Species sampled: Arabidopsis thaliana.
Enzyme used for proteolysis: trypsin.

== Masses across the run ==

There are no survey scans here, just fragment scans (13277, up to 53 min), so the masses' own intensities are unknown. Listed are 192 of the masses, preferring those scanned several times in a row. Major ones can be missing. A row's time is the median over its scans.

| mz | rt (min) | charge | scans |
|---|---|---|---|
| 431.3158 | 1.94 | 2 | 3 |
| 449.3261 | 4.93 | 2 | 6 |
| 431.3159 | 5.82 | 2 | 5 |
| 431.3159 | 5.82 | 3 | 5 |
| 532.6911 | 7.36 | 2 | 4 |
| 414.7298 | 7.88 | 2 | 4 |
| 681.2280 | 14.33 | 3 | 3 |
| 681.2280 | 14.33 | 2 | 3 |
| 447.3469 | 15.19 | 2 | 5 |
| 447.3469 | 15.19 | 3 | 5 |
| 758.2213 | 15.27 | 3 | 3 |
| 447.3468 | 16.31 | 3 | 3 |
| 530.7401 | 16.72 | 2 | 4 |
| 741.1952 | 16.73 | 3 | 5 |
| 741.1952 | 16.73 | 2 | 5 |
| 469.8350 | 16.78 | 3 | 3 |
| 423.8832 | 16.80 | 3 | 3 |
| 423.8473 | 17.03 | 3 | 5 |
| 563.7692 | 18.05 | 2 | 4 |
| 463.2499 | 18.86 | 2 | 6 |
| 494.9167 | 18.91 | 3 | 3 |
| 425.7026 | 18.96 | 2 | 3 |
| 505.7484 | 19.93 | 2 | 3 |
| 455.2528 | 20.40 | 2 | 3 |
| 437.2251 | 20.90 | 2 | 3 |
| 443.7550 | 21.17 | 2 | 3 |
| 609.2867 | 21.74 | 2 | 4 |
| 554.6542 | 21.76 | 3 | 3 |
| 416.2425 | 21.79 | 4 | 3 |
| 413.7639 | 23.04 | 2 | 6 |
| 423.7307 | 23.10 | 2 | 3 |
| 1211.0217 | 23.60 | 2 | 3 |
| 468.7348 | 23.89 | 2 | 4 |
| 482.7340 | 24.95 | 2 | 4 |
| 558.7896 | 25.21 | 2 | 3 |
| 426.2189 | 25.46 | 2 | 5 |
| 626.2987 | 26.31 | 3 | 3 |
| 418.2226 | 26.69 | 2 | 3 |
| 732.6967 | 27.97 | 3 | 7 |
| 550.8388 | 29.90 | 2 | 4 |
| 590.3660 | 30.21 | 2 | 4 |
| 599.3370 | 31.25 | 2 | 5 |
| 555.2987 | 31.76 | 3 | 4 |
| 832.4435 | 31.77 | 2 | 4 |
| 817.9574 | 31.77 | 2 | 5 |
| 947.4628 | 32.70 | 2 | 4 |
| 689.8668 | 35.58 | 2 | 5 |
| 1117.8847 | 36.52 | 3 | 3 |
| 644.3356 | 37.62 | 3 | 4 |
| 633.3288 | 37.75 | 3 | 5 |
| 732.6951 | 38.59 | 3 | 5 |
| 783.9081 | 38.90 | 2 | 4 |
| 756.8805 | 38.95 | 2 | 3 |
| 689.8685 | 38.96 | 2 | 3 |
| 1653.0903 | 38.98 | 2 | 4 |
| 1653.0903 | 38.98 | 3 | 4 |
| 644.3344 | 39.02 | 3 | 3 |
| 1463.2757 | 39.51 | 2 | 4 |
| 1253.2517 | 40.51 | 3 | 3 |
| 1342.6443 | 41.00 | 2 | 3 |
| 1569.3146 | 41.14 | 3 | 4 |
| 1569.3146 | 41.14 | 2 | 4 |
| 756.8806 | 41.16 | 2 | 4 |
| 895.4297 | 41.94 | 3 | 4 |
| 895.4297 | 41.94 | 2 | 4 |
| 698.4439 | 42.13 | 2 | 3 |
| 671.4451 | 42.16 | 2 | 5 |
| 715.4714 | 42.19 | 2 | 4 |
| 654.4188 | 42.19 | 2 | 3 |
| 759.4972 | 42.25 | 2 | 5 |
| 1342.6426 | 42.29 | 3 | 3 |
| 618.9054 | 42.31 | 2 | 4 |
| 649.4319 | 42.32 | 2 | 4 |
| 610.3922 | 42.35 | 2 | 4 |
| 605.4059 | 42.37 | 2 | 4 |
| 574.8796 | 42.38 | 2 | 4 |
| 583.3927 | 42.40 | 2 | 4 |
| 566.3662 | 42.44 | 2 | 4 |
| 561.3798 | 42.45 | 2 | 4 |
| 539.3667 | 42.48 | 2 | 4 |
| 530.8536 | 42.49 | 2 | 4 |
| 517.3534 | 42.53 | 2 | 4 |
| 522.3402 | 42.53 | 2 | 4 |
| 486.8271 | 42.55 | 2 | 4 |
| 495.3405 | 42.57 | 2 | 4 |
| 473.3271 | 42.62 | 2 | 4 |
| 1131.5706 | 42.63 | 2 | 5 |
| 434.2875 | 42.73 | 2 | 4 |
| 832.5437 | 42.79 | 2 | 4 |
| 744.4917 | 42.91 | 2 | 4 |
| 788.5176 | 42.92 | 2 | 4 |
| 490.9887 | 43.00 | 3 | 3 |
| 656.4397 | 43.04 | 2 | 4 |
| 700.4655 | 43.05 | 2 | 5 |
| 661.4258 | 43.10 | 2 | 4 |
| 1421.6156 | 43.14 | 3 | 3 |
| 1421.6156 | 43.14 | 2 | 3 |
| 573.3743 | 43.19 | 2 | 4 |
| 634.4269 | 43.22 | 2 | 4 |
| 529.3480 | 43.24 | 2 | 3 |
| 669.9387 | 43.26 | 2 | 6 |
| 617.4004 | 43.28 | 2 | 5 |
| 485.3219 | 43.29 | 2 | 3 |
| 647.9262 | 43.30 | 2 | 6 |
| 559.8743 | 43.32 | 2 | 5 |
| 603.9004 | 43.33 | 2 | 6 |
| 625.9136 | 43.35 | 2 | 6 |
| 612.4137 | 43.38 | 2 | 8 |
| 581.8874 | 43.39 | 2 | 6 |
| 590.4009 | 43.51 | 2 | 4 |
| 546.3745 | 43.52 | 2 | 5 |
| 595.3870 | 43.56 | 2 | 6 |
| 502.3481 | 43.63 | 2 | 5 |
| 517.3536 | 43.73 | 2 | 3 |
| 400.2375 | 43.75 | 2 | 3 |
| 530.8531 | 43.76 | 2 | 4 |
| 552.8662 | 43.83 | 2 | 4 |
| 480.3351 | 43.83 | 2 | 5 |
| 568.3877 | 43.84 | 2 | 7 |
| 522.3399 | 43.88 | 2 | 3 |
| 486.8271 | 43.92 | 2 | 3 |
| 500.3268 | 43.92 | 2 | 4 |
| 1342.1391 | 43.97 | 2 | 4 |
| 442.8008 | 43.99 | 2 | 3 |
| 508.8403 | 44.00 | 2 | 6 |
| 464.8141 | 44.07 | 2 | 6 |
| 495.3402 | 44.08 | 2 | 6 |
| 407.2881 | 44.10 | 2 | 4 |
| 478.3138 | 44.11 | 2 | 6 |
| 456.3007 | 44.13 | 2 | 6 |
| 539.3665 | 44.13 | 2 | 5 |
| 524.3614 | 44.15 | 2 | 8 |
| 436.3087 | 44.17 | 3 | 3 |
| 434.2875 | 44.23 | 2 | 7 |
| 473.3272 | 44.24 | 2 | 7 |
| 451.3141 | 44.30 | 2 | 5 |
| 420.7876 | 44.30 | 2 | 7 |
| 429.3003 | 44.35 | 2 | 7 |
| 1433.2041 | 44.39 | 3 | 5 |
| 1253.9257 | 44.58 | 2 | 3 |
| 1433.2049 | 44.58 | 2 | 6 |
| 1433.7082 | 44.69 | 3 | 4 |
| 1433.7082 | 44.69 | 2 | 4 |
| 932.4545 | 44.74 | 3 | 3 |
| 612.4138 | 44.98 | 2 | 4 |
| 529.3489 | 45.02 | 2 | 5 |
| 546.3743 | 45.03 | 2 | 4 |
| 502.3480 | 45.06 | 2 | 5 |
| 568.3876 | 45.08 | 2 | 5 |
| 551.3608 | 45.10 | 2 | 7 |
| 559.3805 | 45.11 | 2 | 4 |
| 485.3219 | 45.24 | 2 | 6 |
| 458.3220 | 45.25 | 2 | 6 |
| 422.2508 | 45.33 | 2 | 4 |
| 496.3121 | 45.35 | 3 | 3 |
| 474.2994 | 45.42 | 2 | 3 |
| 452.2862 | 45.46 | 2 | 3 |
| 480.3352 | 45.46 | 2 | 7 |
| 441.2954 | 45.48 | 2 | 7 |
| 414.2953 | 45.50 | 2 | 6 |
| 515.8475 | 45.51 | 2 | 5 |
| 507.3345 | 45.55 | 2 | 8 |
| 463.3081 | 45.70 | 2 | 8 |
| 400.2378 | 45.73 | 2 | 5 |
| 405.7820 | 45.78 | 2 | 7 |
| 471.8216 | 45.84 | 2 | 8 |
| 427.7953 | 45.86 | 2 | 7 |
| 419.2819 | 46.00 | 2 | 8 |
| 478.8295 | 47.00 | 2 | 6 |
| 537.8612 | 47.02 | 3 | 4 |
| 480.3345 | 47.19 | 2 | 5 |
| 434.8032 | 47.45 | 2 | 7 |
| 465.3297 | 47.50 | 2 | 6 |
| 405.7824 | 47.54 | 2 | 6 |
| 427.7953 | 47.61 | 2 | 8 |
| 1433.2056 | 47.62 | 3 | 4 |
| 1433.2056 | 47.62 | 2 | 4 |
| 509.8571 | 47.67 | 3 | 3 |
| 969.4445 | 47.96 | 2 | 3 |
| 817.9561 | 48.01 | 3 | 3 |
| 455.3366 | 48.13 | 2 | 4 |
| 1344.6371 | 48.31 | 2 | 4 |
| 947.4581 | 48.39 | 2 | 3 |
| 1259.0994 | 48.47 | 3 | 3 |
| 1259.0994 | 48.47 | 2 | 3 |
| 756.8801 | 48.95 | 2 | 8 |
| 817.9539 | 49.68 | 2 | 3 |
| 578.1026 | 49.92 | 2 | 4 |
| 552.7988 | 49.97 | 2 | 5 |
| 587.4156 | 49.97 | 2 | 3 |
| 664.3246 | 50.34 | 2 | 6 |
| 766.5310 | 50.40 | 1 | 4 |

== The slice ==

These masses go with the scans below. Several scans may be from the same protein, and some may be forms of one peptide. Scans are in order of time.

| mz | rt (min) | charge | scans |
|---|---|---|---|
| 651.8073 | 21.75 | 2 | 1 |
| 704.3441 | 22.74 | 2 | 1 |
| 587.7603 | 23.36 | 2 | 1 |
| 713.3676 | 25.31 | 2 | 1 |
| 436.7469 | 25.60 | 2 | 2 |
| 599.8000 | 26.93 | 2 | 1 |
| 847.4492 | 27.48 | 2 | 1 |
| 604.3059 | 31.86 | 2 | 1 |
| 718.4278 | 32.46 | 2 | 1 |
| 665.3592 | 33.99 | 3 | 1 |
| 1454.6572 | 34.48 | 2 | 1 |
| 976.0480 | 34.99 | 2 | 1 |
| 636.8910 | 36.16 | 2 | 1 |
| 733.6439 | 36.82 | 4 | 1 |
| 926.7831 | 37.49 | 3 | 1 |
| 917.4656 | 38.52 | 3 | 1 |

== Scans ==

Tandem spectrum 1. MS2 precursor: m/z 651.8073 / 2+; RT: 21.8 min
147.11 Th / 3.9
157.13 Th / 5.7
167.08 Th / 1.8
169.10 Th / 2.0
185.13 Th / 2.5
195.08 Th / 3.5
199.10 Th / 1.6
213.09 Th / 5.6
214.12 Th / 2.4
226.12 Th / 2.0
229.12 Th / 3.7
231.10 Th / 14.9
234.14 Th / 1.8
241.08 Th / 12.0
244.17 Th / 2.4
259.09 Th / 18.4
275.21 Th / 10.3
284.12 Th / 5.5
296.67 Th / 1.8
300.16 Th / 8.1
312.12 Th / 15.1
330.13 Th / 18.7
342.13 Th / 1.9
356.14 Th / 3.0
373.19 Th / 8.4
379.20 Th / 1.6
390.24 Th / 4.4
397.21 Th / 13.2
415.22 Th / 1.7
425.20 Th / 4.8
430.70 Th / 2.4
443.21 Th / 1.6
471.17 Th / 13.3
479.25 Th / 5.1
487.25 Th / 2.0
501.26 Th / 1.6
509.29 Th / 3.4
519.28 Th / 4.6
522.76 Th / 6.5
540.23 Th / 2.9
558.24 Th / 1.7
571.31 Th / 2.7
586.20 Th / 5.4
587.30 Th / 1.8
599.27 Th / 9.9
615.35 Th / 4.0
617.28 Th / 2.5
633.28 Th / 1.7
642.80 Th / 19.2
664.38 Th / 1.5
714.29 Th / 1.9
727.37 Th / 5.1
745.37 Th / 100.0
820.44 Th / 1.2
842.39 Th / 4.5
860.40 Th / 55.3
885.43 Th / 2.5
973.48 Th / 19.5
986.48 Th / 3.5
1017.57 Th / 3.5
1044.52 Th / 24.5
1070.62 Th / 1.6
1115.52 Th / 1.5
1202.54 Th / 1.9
What it could be:
- EEAIDPEEDKK (almost certain)
Protein: Splicing factor Cactin (CTN, F4I2J8)
Labelled peaks:
m/z 147.11: y1
m/z 275.21: y2
m/z 390.24: y3
m/z 519.28: y4
m/z 745.37: y6
m/z 373.19: y6(2+)
m/z 860.40: y7
m/z 430.70: y7(2+)
m/z 973.48: y8
m/z 487.25: y8(2+)
m/z 1044.52: y9
m/z 522.76: y9(2+)
m/z 259.09: b2
m/z 330.13: b3
m/z 443.21: b4
m/z 558.24: b5
m/z 501.26: y4-18
m/z 727.37: y6-18
m/z 842.39: y7-18
m/z 241.08: b2-18
m/z 312.12: b3-18
m/z 425.20: b4-18
m/z 540.23: b5-18
m/z 231.10: a2
m/z 415.22: a4
m/z 642.80: prec-18(2+)
m/z 157.13: int(AI-28)
m/z 185.13: int(AI)
m/z 213.09: int(DP)
m/z 229.12: int(ID)
m/z 300.16: int(AID)
m/z 342.13: int(DPE)
m/z 356.14: int(PEE)
m/z 397.21: int(AIDP)
m/z 471.17: int(DPEE)
m/z 599.27: int(PEEDK)

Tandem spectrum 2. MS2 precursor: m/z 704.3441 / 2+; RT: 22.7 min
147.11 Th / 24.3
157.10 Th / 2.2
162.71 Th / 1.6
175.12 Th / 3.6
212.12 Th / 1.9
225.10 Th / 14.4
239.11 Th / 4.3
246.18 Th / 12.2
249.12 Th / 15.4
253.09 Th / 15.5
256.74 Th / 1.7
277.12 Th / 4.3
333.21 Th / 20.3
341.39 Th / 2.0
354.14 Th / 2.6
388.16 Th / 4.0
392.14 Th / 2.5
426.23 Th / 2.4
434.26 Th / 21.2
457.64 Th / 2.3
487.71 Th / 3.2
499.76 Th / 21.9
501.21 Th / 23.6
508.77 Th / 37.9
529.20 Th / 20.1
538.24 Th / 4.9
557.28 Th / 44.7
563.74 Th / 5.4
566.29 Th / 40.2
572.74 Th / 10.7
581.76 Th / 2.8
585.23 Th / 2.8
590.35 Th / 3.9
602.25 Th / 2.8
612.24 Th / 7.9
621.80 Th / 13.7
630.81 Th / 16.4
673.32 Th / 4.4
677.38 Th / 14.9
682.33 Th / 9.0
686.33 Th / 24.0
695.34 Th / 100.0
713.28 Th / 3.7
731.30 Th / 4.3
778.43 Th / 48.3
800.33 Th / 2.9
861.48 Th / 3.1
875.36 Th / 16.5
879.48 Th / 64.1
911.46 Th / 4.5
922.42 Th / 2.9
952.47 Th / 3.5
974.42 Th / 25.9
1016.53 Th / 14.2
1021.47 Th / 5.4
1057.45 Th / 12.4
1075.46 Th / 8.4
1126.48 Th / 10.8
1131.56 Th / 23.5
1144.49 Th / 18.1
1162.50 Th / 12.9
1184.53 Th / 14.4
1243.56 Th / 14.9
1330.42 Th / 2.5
What it could be:
- FEDHTTSGVTSVK (almost certain)
Protein: Probable pre-mRNA-splicing factor ATP-dependent RNA helicase DEAH9 (At4g18465, F4JRJ6)
Labelled peaks:
m/z 147.11: y1
m/z 246.18: y2
m/z 333.21: y3
m/z 434.26: y4
m/z 590.35: y6
m/z 677.38: y7
m/z 778.43: y8
m/z 879.48: y9
m/z 1016.53: y10
m/z 508.77: y10(2+)
m/z 1131.56: y11
m/z 566.29: y11(2+)
m/z 630.81: y12(2+)
m/z 277.12: b2
m/z 392.14: b3
m/z 529.20: b4
m/z 731.30: b6
m/z 875.36: b8
m/z 974.42: b9
m/z 487.71: b9(2+)
m/z 1075.46: b10
m/z 538.24: b10(2+)
m/z 1162.50: b11
m/z 581.76: b11(2+)
m/z 861.48: y9-18
m/z 499.76: y10-18(2+)
m/z 557.28: y11-18(2+)
m/z 621.80: y12-18(2+)
m/z 612.24: b5-18
m/z 713.28: b6-18
m/z 800.33: b7-18
m/z 1057.45: b10-18
m/z 1144.49: b11-18
m/z 572.74: b11-18(2+)
m/z 1243.56: b12-18
m/z 249.12: a2
m/z 501.21: a4
m/z 695.34: prec-18(2+)
m/z 157.10: int(GV)
m/z 225.10: int(DH-28)
m/z 239.11: int(HT)
m/z 253.09: int(DH)
m/z 354.14: int(DHT)

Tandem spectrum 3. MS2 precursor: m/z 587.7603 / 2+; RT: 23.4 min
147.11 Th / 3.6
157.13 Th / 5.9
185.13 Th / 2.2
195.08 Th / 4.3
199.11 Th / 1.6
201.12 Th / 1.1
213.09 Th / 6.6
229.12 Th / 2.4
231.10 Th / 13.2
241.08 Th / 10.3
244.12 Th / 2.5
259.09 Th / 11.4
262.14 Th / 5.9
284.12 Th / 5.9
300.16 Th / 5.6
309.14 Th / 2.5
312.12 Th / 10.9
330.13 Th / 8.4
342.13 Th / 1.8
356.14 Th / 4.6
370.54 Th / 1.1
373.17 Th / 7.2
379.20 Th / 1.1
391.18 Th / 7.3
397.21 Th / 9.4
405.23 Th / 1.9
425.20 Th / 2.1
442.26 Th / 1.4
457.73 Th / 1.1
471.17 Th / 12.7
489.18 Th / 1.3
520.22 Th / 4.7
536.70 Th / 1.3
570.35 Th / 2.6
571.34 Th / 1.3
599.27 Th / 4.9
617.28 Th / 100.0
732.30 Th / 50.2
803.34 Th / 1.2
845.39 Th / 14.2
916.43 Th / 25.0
Compared with scan 1, this peptide measures about 128.09 Da lighter. Recurring here: that scan's b2, b3 and y1. Moved by the same mass, divided by the ion's charge: scan 1's y3 to 262.14 (y2 here), y4 to 391.18 (y3 here), y6 to 617.28 (y5 here), y6(2+) to 309.14 (y5(2+) here), y7 to 732.30 (y6 here).
What it could be:
- EEAIDPEEDK (almost certain)
Protein: Splicing factor Cactin (CTN, F4I2J8)
Labelled peaks:
m/z 147.11: y1
m/z 262.14: y2
m/z 391.18: y3
m/z 520.22: y4
m/z 617.28: y5
m/z 309.14: y5(2+)
m/z 732.30: y6
m/z 845.39: y7
m/z 916.43: y8
m/z 259.09: b2
m/z 330.13: b3
m/z 373.17: y3-18
m/z 599.27: y5-18
m/z 241.08: b2-18
m/z 312.12: b3-18
m/z 425.20: b4-18
m/z 231.10: a2
m/z 157.13: int(AI-28)
m/z 185.13: int(AI)
m/z 201.12: int(ID-28)
m/z 213.09: int(DP)
m/z 229.12: int(ID)
m/z 300.16: int(AID)
m/z 342.13: int(DPE)
m/z 356.14: int(PEE)
m/z 397.21: int(AIDP)
m/z 471.17: int(DPEE)

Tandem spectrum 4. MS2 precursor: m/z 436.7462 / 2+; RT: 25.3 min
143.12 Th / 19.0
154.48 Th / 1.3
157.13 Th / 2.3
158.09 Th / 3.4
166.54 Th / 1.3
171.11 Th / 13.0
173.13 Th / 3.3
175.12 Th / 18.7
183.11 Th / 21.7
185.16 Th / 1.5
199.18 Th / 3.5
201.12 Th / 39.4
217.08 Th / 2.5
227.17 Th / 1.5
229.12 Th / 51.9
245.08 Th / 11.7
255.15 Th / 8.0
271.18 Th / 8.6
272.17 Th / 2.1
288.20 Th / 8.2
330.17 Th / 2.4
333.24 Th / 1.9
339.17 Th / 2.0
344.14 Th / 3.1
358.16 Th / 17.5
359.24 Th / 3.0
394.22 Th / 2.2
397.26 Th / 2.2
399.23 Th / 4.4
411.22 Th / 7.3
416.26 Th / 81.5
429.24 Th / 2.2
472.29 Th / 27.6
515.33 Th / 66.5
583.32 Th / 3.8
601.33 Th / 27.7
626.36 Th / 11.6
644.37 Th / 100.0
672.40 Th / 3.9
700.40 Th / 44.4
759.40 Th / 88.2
What it could be:
- LDEVGAIR (almost certain)
Protein: Mediator of RNA polymerase II transcription subunit 19a (MED19A, Q9FMP0)
Labelled peaks:
m/z 175.12: y1
m/z 288.20: y2
m/z 359.24: y3
m/z 416.26: y4
m/z 515.33: y5
m/z 644.37: y6
m/z 759.40: y7
m/z 229.12: b2
m/z 358.16: b3
m/z 158.09: y1-17
m/z 271.18: y2-17
m/z 399.23: y4-17
m/z 626.36: y6-18
m/z 201.12: a2
m/z 330.17: a3
m/z 217.08: int(DE-28)
m/z 245.08: int(DE)
m/z 344.14: int(DEV)

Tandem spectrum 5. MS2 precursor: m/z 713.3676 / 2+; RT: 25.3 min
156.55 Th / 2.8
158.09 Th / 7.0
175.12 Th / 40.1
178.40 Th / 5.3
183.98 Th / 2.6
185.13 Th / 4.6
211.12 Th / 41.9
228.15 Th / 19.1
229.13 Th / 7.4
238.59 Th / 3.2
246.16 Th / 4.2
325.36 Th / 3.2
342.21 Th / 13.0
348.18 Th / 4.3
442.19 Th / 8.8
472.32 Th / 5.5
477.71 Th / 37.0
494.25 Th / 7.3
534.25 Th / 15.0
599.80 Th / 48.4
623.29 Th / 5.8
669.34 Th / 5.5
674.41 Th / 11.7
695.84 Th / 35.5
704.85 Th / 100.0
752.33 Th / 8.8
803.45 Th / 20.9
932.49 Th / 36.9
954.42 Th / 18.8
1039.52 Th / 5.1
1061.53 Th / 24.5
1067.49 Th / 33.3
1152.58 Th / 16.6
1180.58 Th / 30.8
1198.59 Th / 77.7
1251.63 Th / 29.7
What it could be:
- ARHEEEMALLAR (almost certain)
Protein: Splicing factor Cactin (CTN, F4I2J8)
Labelled peaks:
m/z 175.12: y1
m/z 246.16: y2
m/z 472.32: y4
m/z 803.45: y7
m/z 932.49: y8
m/z 1061.53: y9
m/z 1198.59: y10
m/z 599.80: y10(2+)
m/z 228.15: b2
m/z 494.25: b4
m/z 623.29: b5
m/z 752.33: b6
m/z 442.19: b7(2+)
m/z 954.42: b8
m/z 477.71: b8(2+)
m/z 1067.49: b9
m/z 534.25: b9(2+)
m/z 1180.58: b10
m/z 1251.63: b11
m/z 158.09: y1-17
m/z 229.13: y2-17
m/z 342.21: y3-17
m/z 669.34: y11-17(2+)
m/z 211.12: b2-17
m/z 348.18: b3-17
m/z 1152.58: a10
m/z 704.85: prec-17(2+)
m/z 185.13: int(AL)

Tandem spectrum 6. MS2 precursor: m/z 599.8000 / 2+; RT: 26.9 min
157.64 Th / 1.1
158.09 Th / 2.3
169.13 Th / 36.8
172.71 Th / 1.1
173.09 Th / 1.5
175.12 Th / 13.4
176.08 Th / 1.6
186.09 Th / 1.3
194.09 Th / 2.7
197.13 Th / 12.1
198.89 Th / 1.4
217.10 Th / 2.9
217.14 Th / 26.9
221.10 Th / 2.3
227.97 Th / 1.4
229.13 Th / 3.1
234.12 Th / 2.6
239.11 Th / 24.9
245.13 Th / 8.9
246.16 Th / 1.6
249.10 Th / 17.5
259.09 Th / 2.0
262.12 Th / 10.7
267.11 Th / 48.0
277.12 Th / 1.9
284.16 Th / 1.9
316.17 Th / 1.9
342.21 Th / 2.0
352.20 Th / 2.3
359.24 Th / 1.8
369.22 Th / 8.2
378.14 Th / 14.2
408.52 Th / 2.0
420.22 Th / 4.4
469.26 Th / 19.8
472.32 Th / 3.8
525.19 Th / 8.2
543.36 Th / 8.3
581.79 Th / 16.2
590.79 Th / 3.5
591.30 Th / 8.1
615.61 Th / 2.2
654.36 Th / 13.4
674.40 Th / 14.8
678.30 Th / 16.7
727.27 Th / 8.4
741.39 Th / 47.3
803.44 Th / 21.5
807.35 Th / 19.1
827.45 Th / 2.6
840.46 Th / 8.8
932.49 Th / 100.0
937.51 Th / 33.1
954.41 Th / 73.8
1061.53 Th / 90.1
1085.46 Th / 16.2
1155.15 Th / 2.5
Relative to scan 5, this peptide measures about 227.14 Da lighter. Recurring here: that scan's y1, y2, y4, y7, y8 and y9. Shifted by that mass: that scan's b4 to 267.11 (b2 here), b6 to 525.19 (b4 here), b8 to 727.27 (b6 here).
What it could be:
- HEEEMALLAR (almost certain)
Protein: Splicing factor Cactin (CTN, F4I2J8)
Labelled peaks:
m/z 175.12: y1
m/z 246.16: y2
m/z 359.24: y3
m/z 472.32: y4
m/z 543.36: y5
m/z 674.40: y6
m/z 803.44: y7
m/z 932.49: y8
m/z 1061.53: y9
m/z 267.11: b2
m/z 525.19: b4
m/z 727.27: b6
m/z 158.09: y1-17
m/z 229.13: y2-17
m/z 342.21: y3-17
m/z 378.14: b3-18
m/z 239.11: a2
m/z 590.79: prec-18(2+)
m/z 259.09: int(EE)
m/z 316.17: int(MAL)

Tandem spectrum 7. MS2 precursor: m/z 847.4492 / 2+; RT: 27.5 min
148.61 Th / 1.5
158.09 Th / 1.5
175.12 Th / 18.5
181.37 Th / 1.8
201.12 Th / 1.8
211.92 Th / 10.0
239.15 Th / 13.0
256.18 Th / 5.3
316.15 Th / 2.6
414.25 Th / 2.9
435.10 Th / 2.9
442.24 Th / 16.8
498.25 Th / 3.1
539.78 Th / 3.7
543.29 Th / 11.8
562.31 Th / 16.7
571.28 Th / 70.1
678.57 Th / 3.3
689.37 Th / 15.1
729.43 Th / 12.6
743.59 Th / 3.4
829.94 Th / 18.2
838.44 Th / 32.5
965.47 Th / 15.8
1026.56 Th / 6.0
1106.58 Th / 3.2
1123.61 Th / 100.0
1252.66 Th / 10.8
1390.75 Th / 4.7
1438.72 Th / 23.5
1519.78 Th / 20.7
What it could be:
- VRGEEPPAELLAQER (almost certain)
Protein: Splicing factor Cactin (CTN, F4I2J8)
Labelled peaks:
m/z 175.12: y1
m/z 729.43: y6
m/z 1026.56: y9
m/z 1123.61: y10
m/z 562.31: y10(2+)
m/z 1252.66: y11
m/z 1438.72: y13
m/z 256.18: b2
m/z 442.24: b4
m/z 571.28: b5
m/z 965.47: b9
m/z 539.78: b10(2+)
m/z 1390.75: b13
m/z 1519.78: b14
m/z 158.09: y1-17
m/z 1106.58: y10-17
m/z 239.15: b2-17
m/z 414.25: a4
m/z 543.29: a5
m/z 838.44: prec-18(2+)

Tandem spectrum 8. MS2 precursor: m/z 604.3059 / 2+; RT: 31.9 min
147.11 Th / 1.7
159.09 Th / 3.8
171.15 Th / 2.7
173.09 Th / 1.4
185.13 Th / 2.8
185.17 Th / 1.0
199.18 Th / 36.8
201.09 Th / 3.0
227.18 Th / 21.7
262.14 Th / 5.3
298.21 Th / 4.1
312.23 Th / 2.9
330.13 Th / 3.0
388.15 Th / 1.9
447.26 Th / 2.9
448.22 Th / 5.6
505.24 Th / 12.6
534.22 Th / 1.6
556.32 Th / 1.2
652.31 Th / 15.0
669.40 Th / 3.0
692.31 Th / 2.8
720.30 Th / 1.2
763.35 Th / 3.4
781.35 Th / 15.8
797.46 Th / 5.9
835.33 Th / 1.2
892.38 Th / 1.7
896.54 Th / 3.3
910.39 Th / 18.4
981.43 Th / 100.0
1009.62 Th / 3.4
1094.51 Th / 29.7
What it could be:
- ILAEEFGWDK (almost certain)
Protein: Elongation factor 2 (LOS1, Q9ASR1)
Labelled peaks:
m/z 147.11: y1
m/z 262.14: y2
m/z 448.22: y3
m/z 505.24: y4
m/z 652.31: y5
m/z 781.35: y6
m/z 910.39: y7
m/z 981.43: y8
m/z 1094.51: y9
m/z 227.18: b2
m/z 298.21: b3
m/z 763.35: y6-18
m/z 892.38: y7-18
m/z 199.18: a2
m/z 173.09: int(AE-28)
m/z 185.13: int(LA)
m/z 201.09: int(AE)
m/z 330.13: int(AEE)
m/z 159.09: immonium W
Likely co-fragmented peptide: VVLVQIVNPAR, 2+, precursor 604.38. Ions: b3 312.23, y5 556.32, y6 669.40, y7 797.46, y9 1009.62

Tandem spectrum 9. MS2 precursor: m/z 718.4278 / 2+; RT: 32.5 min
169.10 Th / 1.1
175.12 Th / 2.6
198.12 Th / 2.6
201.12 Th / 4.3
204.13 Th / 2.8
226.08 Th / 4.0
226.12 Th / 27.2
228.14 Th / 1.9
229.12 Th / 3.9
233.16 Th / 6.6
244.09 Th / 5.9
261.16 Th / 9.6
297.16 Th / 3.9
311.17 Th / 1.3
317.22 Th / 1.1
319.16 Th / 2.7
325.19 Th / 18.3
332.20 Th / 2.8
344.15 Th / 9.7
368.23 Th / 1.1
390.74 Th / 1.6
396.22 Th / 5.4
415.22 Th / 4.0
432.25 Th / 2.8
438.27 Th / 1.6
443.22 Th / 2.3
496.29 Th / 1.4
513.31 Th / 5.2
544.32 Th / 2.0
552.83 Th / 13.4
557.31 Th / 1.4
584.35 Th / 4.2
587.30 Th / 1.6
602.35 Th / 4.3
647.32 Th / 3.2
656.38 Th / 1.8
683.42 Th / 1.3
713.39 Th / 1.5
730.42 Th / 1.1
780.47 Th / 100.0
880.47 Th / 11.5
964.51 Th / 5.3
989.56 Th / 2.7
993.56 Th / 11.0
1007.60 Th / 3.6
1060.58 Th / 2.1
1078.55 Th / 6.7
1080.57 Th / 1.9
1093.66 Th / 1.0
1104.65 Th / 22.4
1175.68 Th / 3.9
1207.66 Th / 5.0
What it could be:
- LFAPQVPVAPLQR (almost certain)
Protein: SNF1-related protein kinase regulatory subunit beta-1 (KINB1, Q84VQ1)
Labelled peaks:
m/z 175.12: y1
m/z 513.31: y4
m/z 584.35: y5
m/z 683.42: y6
m/z 780.47: y7
m/z 390.74: y7(2+)
m/z 1007.60: y9
m/z 1104.65: y10
m/z 552.83: y10(2+)
m/z 261.16: b2
m/z 332.20: b3
m/z 557.31: b5
m/z 656.38: b6
m/z 496.29: y4-17
m/z 544.32: y10-17(2+)
m/z 233.16: a2
m/z 169.10: int(AP)
m/z 198.12: int(PQ-28)
m/z 226.12: int(PQ)
m/z 228.14: int(QV)
m/z 297.16: int(APQ)
m/z 325.19: int(PQV)
m/z 396.22: int(APQV)

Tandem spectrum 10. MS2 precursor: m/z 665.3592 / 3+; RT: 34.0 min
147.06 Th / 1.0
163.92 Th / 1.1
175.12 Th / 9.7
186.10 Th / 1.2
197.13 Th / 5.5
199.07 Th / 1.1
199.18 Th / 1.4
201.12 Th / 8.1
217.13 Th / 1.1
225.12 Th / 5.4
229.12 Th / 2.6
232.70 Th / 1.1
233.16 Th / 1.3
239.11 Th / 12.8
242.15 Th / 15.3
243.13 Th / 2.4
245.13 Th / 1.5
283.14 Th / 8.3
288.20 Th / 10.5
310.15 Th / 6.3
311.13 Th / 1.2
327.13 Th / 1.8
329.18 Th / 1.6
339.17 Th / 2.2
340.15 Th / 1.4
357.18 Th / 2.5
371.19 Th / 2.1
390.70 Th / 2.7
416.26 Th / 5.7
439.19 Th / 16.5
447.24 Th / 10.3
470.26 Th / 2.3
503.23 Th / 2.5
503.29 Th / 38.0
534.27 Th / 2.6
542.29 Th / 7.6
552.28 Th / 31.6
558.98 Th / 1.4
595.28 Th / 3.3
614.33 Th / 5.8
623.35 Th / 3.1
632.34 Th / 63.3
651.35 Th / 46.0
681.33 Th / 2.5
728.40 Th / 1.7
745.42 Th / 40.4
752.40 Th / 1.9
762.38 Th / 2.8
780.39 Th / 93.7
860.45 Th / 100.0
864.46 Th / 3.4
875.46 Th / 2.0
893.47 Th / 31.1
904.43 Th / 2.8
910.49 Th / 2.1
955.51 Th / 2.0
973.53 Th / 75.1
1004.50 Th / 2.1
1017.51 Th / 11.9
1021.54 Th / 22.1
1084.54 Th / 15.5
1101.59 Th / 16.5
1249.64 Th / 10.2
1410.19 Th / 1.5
What it could be:
- THAELVELQLDIESQLR (almost certain)
Protein: Splicing factor Cactin (CTN, F4I2J8)
Labelled peaks:
m/z 175.12: y1
m/z 288.20: y2
m/z 416.26: y3
m/z 503.29: y4
m/z 632.34: y5
m/z 745.42: y6
m/z 860.45: y7
m/z 973.53: y8
m/z 1101.59: y9
m/z 239.11: b2
m/z 310.15: b3
m/z 439.19: b4
m/z 552.28: b5
m/z 651.35: b6
m/z 780.39: b7
m/z 390.70: b7(2+)
m/z 893.47: b8
m/z 447.24: b8(2+)
m/z 1021.54: b9
m/z 1249.64: b11
m/z 614.33: y5-18
m/z 955.51: y8-18
m/z 542.29: y9-18(2+)
m/z 534.27: b5-18
m/z 762.38: b7-18
m/z 875.46: b8-18
m/z 1004.50: b9-17
m/z 623.35: a6
m/z 201.12: int(VE-28)
m/z 225.12: int(EL-18)
m/z 229.12: int(VE)
m/z 242.15: int(LQ)
m/z 243.13: int(EL)
m/z 329.18: int(SQL)
m/z 357.18: int(QLD)
m/z 371.19: int(ELQ)

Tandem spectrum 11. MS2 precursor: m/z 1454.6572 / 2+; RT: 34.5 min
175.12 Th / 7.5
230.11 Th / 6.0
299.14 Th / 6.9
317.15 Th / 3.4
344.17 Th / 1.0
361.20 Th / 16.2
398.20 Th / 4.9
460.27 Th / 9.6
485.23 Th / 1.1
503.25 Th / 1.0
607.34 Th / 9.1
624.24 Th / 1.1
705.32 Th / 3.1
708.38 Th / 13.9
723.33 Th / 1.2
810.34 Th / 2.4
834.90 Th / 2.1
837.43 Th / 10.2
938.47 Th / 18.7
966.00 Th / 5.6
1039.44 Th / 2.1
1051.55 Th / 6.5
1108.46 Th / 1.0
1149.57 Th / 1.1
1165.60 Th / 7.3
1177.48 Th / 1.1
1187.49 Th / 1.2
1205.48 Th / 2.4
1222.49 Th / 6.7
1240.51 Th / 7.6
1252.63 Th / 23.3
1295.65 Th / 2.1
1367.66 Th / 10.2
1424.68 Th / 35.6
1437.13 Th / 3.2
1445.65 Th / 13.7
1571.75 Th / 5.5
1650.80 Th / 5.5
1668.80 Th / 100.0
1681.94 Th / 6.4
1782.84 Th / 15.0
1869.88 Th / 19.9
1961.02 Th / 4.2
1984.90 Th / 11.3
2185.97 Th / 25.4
What it could be:
- TQSVSGYSNDSNPFGDSNLTETFVWR (almost certain)
Protein: Splicing factor Cactin (CTN, F4I2J8)
Labelled peaks:
m/z 175.12: y1
m/z 361.20: y2
m/z 460.27: y3
m/z 607.34: y4
m/z 708.38: y5
m/z 837.43: y6
m/z 938.47: y7
m/z 1051.55: y8
m/z 1165.60: y9
m/z 1252.63: y10
m/z 1367.66: y11
m/z 1424.68: y12
m/z 1571.75: y13
m/z 1668.80: y14
m/z 834.90: y14(2+)
m/z 1782.84: y15
m/z 1869.88: y16
m/z 1984.90: y17
m/z 2185.97: y19
m/z 230.11: b2
m/z 317.15: b3
m/z 503.25: b5
m/z 723.33: b7
m/z 1039.44: b10
m/z 1240.51: b12
m/z 344.17: y2-17
m/z 1650.80: y14-18
m/z 299.14: b3-18
m/z 398.20: b4-18
m/z 485.23: b5-18
m/z 705.32: b7-18
m/z 1108.46: b11-18
m/z 1222.49: b12-18
m/z 1445.65: prec-18(2+)

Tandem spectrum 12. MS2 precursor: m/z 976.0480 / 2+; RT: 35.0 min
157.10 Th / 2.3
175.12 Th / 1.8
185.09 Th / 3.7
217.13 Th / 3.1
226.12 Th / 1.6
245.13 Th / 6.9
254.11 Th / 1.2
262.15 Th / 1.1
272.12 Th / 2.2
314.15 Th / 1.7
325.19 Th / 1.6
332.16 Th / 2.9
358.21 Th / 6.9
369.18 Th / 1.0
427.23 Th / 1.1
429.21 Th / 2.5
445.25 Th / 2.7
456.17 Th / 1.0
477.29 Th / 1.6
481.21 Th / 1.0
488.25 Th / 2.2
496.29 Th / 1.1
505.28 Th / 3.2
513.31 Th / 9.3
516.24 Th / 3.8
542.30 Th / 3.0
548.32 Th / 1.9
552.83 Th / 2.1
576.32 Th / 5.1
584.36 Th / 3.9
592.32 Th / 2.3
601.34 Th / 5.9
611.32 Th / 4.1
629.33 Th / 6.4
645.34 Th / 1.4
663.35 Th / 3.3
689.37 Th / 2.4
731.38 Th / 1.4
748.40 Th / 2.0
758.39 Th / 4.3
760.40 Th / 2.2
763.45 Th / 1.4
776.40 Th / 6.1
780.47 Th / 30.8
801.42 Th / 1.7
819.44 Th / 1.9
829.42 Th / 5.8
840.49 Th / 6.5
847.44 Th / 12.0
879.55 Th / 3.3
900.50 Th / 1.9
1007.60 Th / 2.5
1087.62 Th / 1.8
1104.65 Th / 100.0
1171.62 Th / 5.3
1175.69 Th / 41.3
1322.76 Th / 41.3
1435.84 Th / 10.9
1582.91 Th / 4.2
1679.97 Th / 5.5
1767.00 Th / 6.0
Compared with scan 9, the neutral mass is about 515.24 Da heavier. The peaks in common include that scan's y1, y4, y5, y7, y9, y10 and y10(2+). Moved by the same mass: that scan's b2 to 776.40 (b7 here), b3 to 847.44 (b8 here), b6 to 1171.62 (b11 here).
What it could be:
- SPSPFLFAPQVPVAPLQR (almost certain)
Protein: SNF1-related protein kinase regulatory subunit beta-1 (KINB1, Q84VQ1)
Labelled peaks:
m/z 175.12: y1
m/z 513.31: y4
m/z 584.36: y5
m/z 780.47: y7
m/z 879.55: y8
m/z 1007.60: y9
m/z 1104.65: y10
m/z 552.83: y10(2+)
m/z 1175.69: y11
m/z 1322.76: y12
m/z 1435.84: y13
m/z 1582.91: y14
m/z 1679.97: y15
m/z 840.49: y15(2+)
m/z 1767.00: y16
m/z 185.09: b2
m/z 272.12: b3
m/z 369.18: b4
m/z 516.24: b5
m/z 629.33: b6
m/z 776.40: b7
m/z 847.44: b8
m/z 1171.62: b11
m/z 496.29: y4-17
m/z 763.45: y7-17
m/z 1087.62: y10-17
m/z 254.11: b3-18
m/z 611.32: b6-18
m/z 758.39: b7-18
m/z 829.42: b8-18
m/z 157.10: a2
m/z 488.25: a5
m/z 601.34: a6
m/z 748.40: a7
m/z 819.44: a8
m/z 217.13: int(PF-28)
m/z 226.12: int(PQ)
m/z 245.13: int(PF)
m/z 314.15: int(SPF-18)
m/z 325.19: int(PQV)
m/z 332.16: int(SPF)
m/z 358.21: int(PFL)
m/z 445.25: int(SPFL)
m/z 505.28: int(PFLF)
m/z 542.30: int(PSPFL)
m/z 576.32: int(PFLFA)
m/z 689.37: int(PSPFLF)

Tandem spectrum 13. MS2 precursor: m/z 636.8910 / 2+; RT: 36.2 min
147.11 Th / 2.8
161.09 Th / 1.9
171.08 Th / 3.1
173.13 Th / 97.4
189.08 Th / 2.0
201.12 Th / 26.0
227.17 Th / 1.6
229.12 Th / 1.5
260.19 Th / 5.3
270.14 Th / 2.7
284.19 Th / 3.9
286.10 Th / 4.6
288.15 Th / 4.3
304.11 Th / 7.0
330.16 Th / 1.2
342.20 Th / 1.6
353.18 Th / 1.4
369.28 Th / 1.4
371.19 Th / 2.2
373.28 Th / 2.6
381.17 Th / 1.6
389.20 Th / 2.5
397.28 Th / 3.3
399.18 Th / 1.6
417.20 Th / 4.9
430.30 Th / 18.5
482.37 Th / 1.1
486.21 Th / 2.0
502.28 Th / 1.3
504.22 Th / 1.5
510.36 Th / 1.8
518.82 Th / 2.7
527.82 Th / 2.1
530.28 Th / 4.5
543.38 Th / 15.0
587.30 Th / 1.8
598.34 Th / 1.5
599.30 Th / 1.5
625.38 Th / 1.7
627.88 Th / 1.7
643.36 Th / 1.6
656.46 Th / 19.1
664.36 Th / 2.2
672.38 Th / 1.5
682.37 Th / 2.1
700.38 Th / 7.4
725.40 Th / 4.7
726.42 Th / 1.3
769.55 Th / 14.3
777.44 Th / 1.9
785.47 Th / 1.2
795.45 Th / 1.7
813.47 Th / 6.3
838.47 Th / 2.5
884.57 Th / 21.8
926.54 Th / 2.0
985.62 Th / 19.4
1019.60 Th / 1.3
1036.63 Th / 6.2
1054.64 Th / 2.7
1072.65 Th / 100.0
What it could be:
- SISTDILLGLLK (almost certain)
Protein: Probable pre-mRNA-splicing factor ATP-dependent RNA helicase DEAH9 (At4g18465, F4JRJ6)
Labelled peaks:
m/z 147.11: y1
m/z 260.19: y2
m/z 373.28: y3
m/z 430.30: y4
m/z 543.38: y5
m/z 656.46: y6
m/z 769.55: y7
m/z 884.57: y8
m/z 985.62: y9
m/z 1072.65: y10
m/z 201.12: b2
m/z 288.15: b3
m/z 389.20: b4
m/z 504.22: b5
m/z 1054.64: y10-18
m/z 527.82: y10-18(2+)
m/z 270.14: b3-18
m/z 371.19: b4-18
m/z 486.21: b5-18
m/z 599.30: b6-18
m/z 173.13: a2
m/z 627.88: prec-18(2+)
m/z 161.09: int(ST-28)
m/z 171.08: int(ST-18)
m/z 189.08: int(ST)
m/z 227.17: int(IL)
m/z 229.12: int(DI)
m/z 284.19: int(LLG)
m/z 286.10: int(STD-18)
m/z 304.11: int(STD)
m/z 330.16: int(TDI)
m/z 342.20: int(DIL)
m/z 397.28: int(ILLG)
m/z 417.20: int(ISTD)

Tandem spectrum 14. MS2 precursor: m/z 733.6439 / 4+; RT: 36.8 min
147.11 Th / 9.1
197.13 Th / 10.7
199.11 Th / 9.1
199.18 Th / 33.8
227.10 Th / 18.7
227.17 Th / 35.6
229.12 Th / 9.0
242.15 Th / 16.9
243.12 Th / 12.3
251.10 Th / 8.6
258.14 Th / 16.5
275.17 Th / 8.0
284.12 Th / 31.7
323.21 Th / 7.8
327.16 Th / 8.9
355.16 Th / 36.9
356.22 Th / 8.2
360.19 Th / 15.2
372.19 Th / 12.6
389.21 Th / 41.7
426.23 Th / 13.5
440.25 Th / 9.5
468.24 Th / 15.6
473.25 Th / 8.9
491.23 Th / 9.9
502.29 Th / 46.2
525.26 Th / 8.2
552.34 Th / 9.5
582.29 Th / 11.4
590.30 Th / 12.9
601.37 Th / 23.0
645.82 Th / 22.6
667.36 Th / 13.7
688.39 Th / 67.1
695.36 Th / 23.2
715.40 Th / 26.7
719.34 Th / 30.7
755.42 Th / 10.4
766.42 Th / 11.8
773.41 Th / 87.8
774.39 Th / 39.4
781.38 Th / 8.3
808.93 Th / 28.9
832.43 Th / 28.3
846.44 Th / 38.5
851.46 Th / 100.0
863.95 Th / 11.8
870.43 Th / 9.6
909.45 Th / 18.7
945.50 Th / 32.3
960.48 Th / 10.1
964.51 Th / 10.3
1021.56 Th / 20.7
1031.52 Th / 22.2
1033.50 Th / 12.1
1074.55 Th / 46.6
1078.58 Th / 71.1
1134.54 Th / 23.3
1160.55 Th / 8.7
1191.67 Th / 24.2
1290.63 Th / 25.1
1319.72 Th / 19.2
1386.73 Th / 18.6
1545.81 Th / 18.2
What it could be:
- LLEPVYMVEIQAPEGALGGIYSVLNQK (almost certain)
Protein: Elongation factor 2 (LOS1, Q9ASR1)
Labelled peaks:
m/z 147.11: y1
m/z 275.17: y2
m/z 389.21: y3
m/z 502.29: y4
m/z 601.37: y5
m/z 688.39: y6
m/z 851.46: y7
m/z 426.23: y7(2+)
m/z 1021.56: y9
m/z 1078.58: y10
m/z 1191.67: y11
m/z 1319.72: y13
m/z 1545.81: y15
m/z 773.41: y15(2+)
m/z 808.93: y16(2+)
m/z 227.17: b2
m/z 356.22: b3
m/z 552.34: b5
m/z 715.40: b6
m/z 846.44: b7
m/z 945.50: b8
m/z 1074.55: b9
m/z 1386.73: b12
m/z 258.14: y2-17
m/z 372.19: y3-17
m/z 863.95: y17-18(2+)
m/z 199.18: a2
m/z 197.13: int(PV)
m/z 199.11: int(EP-28)
m/z 227.10: int(EP)
m/z 229.12: int(VE)
m/z 242.15: int(IQ)
m/z 251.10: int(YS)
m/z 284.12: int(PEG)
m/z 355.16: int(APEG)
m/z 360.19: int(PVY)
m/z 468.24: int(PEGAL)
m/z 491.23: int(PVYM)
m/z 525.26: int(PEGALG)
m/z 590.30: int(PVYMV)
m/z 719.34: int(PVYMVE)

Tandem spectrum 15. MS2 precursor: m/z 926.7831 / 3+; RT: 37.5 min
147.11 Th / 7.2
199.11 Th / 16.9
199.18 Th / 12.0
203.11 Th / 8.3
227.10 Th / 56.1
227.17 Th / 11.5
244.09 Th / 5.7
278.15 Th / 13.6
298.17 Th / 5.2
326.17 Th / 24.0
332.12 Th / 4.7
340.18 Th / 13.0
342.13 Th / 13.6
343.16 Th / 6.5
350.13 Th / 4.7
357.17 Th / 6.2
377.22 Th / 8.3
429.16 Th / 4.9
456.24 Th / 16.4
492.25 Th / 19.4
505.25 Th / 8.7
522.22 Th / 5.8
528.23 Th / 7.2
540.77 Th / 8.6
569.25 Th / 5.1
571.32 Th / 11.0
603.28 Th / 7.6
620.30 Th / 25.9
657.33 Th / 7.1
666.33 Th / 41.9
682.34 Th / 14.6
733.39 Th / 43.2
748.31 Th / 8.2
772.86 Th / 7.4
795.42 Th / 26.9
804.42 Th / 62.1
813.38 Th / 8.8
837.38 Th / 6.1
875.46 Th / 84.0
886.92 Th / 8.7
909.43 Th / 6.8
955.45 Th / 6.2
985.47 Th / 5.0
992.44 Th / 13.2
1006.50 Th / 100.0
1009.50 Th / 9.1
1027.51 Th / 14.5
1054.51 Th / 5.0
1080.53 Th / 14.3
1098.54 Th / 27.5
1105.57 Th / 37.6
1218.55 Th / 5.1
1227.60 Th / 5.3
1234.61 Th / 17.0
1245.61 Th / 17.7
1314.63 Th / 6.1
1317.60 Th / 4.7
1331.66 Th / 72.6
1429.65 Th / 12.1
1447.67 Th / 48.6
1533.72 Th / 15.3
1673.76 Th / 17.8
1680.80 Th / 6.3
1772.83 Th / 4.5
What it could be:
- ILNDPELMTAFSDPEVMAALQDVMK (almost certain)
Protein: FAM10 family protein At4g22670 (At4g22670, Q93YR3)
Labelled peaks:
m/z 147.11: y1
m/z 278.15: y2
m/z 377.22: y3
m/z 492.25: y4
m/z 620.30: y5
m/z 733.39: y6
m/z 804.42: y7
m/z 875.46: y8
m/z 1006.50: y9
m/z 1105.57: y10
m/z 1234.61: y11
m/z 1331.66: y12
m/z 666.33: y12(2+)
m/z 1533.72: y14
m/z 813.38: y22(3+)
m/z 227.17: b2
m/z 456.24: b4
m/z 682.34: b6
m/z 795.42: b7
m/z 1027.51: b9
m/z 1098.54: b10
m/z 1245.61: b11
m/z 1447.67: b13
m/z 1673.76: b15
m/z 1772.83: b16
m/z 603.28: y5-17
m/z 657.33: y12-18(2+)
m/z 909.43: b8-17
m/z 1009.50: b9-18
m/z 1080.53: b10-18
m/z 1227.60: b11-18
m/z 1314.63: b12-18
m/z 1429.65: b13-18
m/z 199.18: a2
m/z 199.11: int(PE-28)
m/z 227.10: int(PE)
m/z 244.09: int(QD)
m/z 326.17: int(PEV)
m/z 332.12: int(FSD-18)
m/z 340.18: int(PEL)
m/z 342.13: int(DPE)
m/z 343.16: int(LND)
m/z 350.13: int(FSD)
m/z 357.17: int(LQD)
m/z 429.16: int(SDPE)

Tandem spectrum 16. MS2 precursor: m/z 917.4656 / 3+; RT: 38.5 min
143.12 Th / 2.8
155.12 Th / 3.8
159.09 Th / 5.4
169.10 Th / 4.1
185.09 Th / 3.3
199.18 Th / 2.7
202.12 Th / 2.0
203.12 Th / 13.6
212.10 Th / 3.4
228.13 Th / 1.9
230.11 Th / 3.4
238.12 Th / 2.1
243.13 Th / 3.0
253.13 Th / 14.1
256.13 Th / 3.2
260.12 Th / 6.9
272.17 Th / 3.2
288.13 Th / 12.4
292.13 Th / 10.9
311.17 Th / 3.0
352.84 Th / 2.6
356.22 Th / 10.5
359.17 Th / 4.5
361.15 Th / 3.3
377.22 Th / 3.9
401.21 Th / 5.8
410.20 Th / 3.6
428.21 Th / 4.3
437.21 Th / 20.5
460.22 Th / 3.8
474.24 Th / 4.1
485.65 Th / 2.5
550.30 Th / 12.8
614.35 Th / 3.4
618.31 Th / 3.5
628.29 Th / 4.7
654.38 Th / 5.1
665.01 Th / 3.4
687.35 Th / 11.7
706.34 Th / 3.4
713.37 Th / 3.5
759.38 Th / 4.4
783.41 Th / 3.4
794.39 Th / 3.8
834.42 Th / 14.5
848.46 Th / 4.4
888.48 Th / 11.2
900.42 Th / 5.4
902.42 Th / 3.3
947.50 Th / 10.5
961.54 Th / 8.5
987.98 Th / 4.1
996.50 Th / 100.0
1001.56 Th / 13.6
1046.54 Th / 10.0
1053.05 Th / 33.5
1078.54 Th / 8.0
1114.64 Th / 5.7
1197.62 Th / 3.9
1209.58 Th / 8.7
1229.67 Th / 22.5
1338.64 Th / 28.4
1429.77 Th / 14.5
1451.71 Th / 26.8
What it could be:
- VMQTWLPASTALLEMMIFHLPSPH (almost certain)
Protein: Elongation factor 2 (LOS1, Q9ASR1)
Labelled peaks:
m/z 253.13: y2
m/z 437.21: y4
m/z 550.30: y5
m/z 687.35: y6
m/z 834.42: y7
m/z 947.50: y8
m/z 1078.54: y9
m/z 1209.58: y10
m/z 1338.64: y11
m/z 1451.71: y12
m/z 996.50: y18(2+)
m/z 1053.05: y19(2+)
m/z 359.17: b3
m/z 460.22: b4
m/z 759.38: b6
m/z 628.29: b5-18
m/z 1197.62: b21-17(2+)
m/z 203.12: a2
m/z 169.10: int(PA)
m/z 185.09: int(PS)
m/z 212.10: int(QT-18)
m/z 230.11: int(QT)
m/z 238.12: int(PAS-18)
m/z 243.13: int(LE)
m/z 256.13: int(PAS)
m/z 288.13: int(TW)
m/z 356.22: int(LLE)
m/z 361.15: int(MQT)
m/z 401.21: int(TWL)
m/z 428.21: int(PASTA)
m/z 159.09: immonium W

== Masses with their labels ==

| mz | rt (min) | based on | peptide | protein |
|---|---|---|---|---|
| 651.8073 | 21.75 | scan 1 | EEAIDPEEDKK | CTN |
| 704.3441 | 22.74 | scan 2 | FEDHTTSGVTSVK | At4g18465 |
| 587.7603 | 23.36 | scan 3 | EEAIDPEEDK | CTN |
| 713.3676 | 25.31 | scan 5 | ARHEEEMALLAR | CTN |
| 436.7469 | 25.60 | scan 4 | LDEVGAIR | MED19A |
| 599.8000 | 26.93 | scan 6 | HEEEMALLAR | CTN |
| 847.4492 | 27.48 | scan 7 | VRGEEPPAELLAQER | CTN |
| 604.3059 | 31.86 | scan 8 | ILAEEFGWDK | LOS1 |
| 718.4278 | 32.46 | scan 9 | LFAPQVPVAPLQR | KINB1 |
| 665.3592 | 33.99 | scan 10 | THAELVELQLDIESQLR | CTN |
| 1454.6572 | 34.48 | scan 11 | TQSVSGYSNDSNPFGDSNLTETFVWR | CTN |
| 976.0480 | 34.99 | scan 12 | SPSPFLFAPQVPVAPLQR | KINB1 |
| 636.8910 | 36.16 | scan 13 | SISTDILLGLLK | At4g18465 |
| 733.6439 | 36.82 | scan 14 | LLEPVYMVEIQAPEGALGGIYSVLNQK | LOS1 |
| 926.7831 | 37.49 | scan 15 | ILNDPELMTAFSDPEVMAALQDVMK | At4g22670 |
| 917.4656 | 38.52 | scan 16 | VMQTWLPASTALLEMMIFHLPSPH | LOS1 |

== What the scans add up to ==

- Scans 1, 3, 5, 6, 7, 10 and 11: 7 peptides of Splicing factor Cactin (CTN, F4I2J8). These scans cover residues 111-136, 183-194, 357-371, 389-405 and 517-527 of its 716 residues.
- Scans 2 and 13: 2 peptides of Probable pre-mRNA-splicing factor ATP-dependent RNA helicase DEAH9 (At4g18465, F4JRJ6). These scans cover residues 132-144 and 176-187 of its 695 residues.
- Scans 8, 14 and 16: 3 peptides of Elongation factor 2 (LOS1, Q9ASR1). These scans cover residues 321-344, 619-628 and 725-751 of its 843 residues.
- Scans 9 and 12: 2 peptides of SNF1-related protein kinase regulatory subunit beta-1 (KINB1, Q84VQ1). These scans cover residues 57-74 of its 283 residues.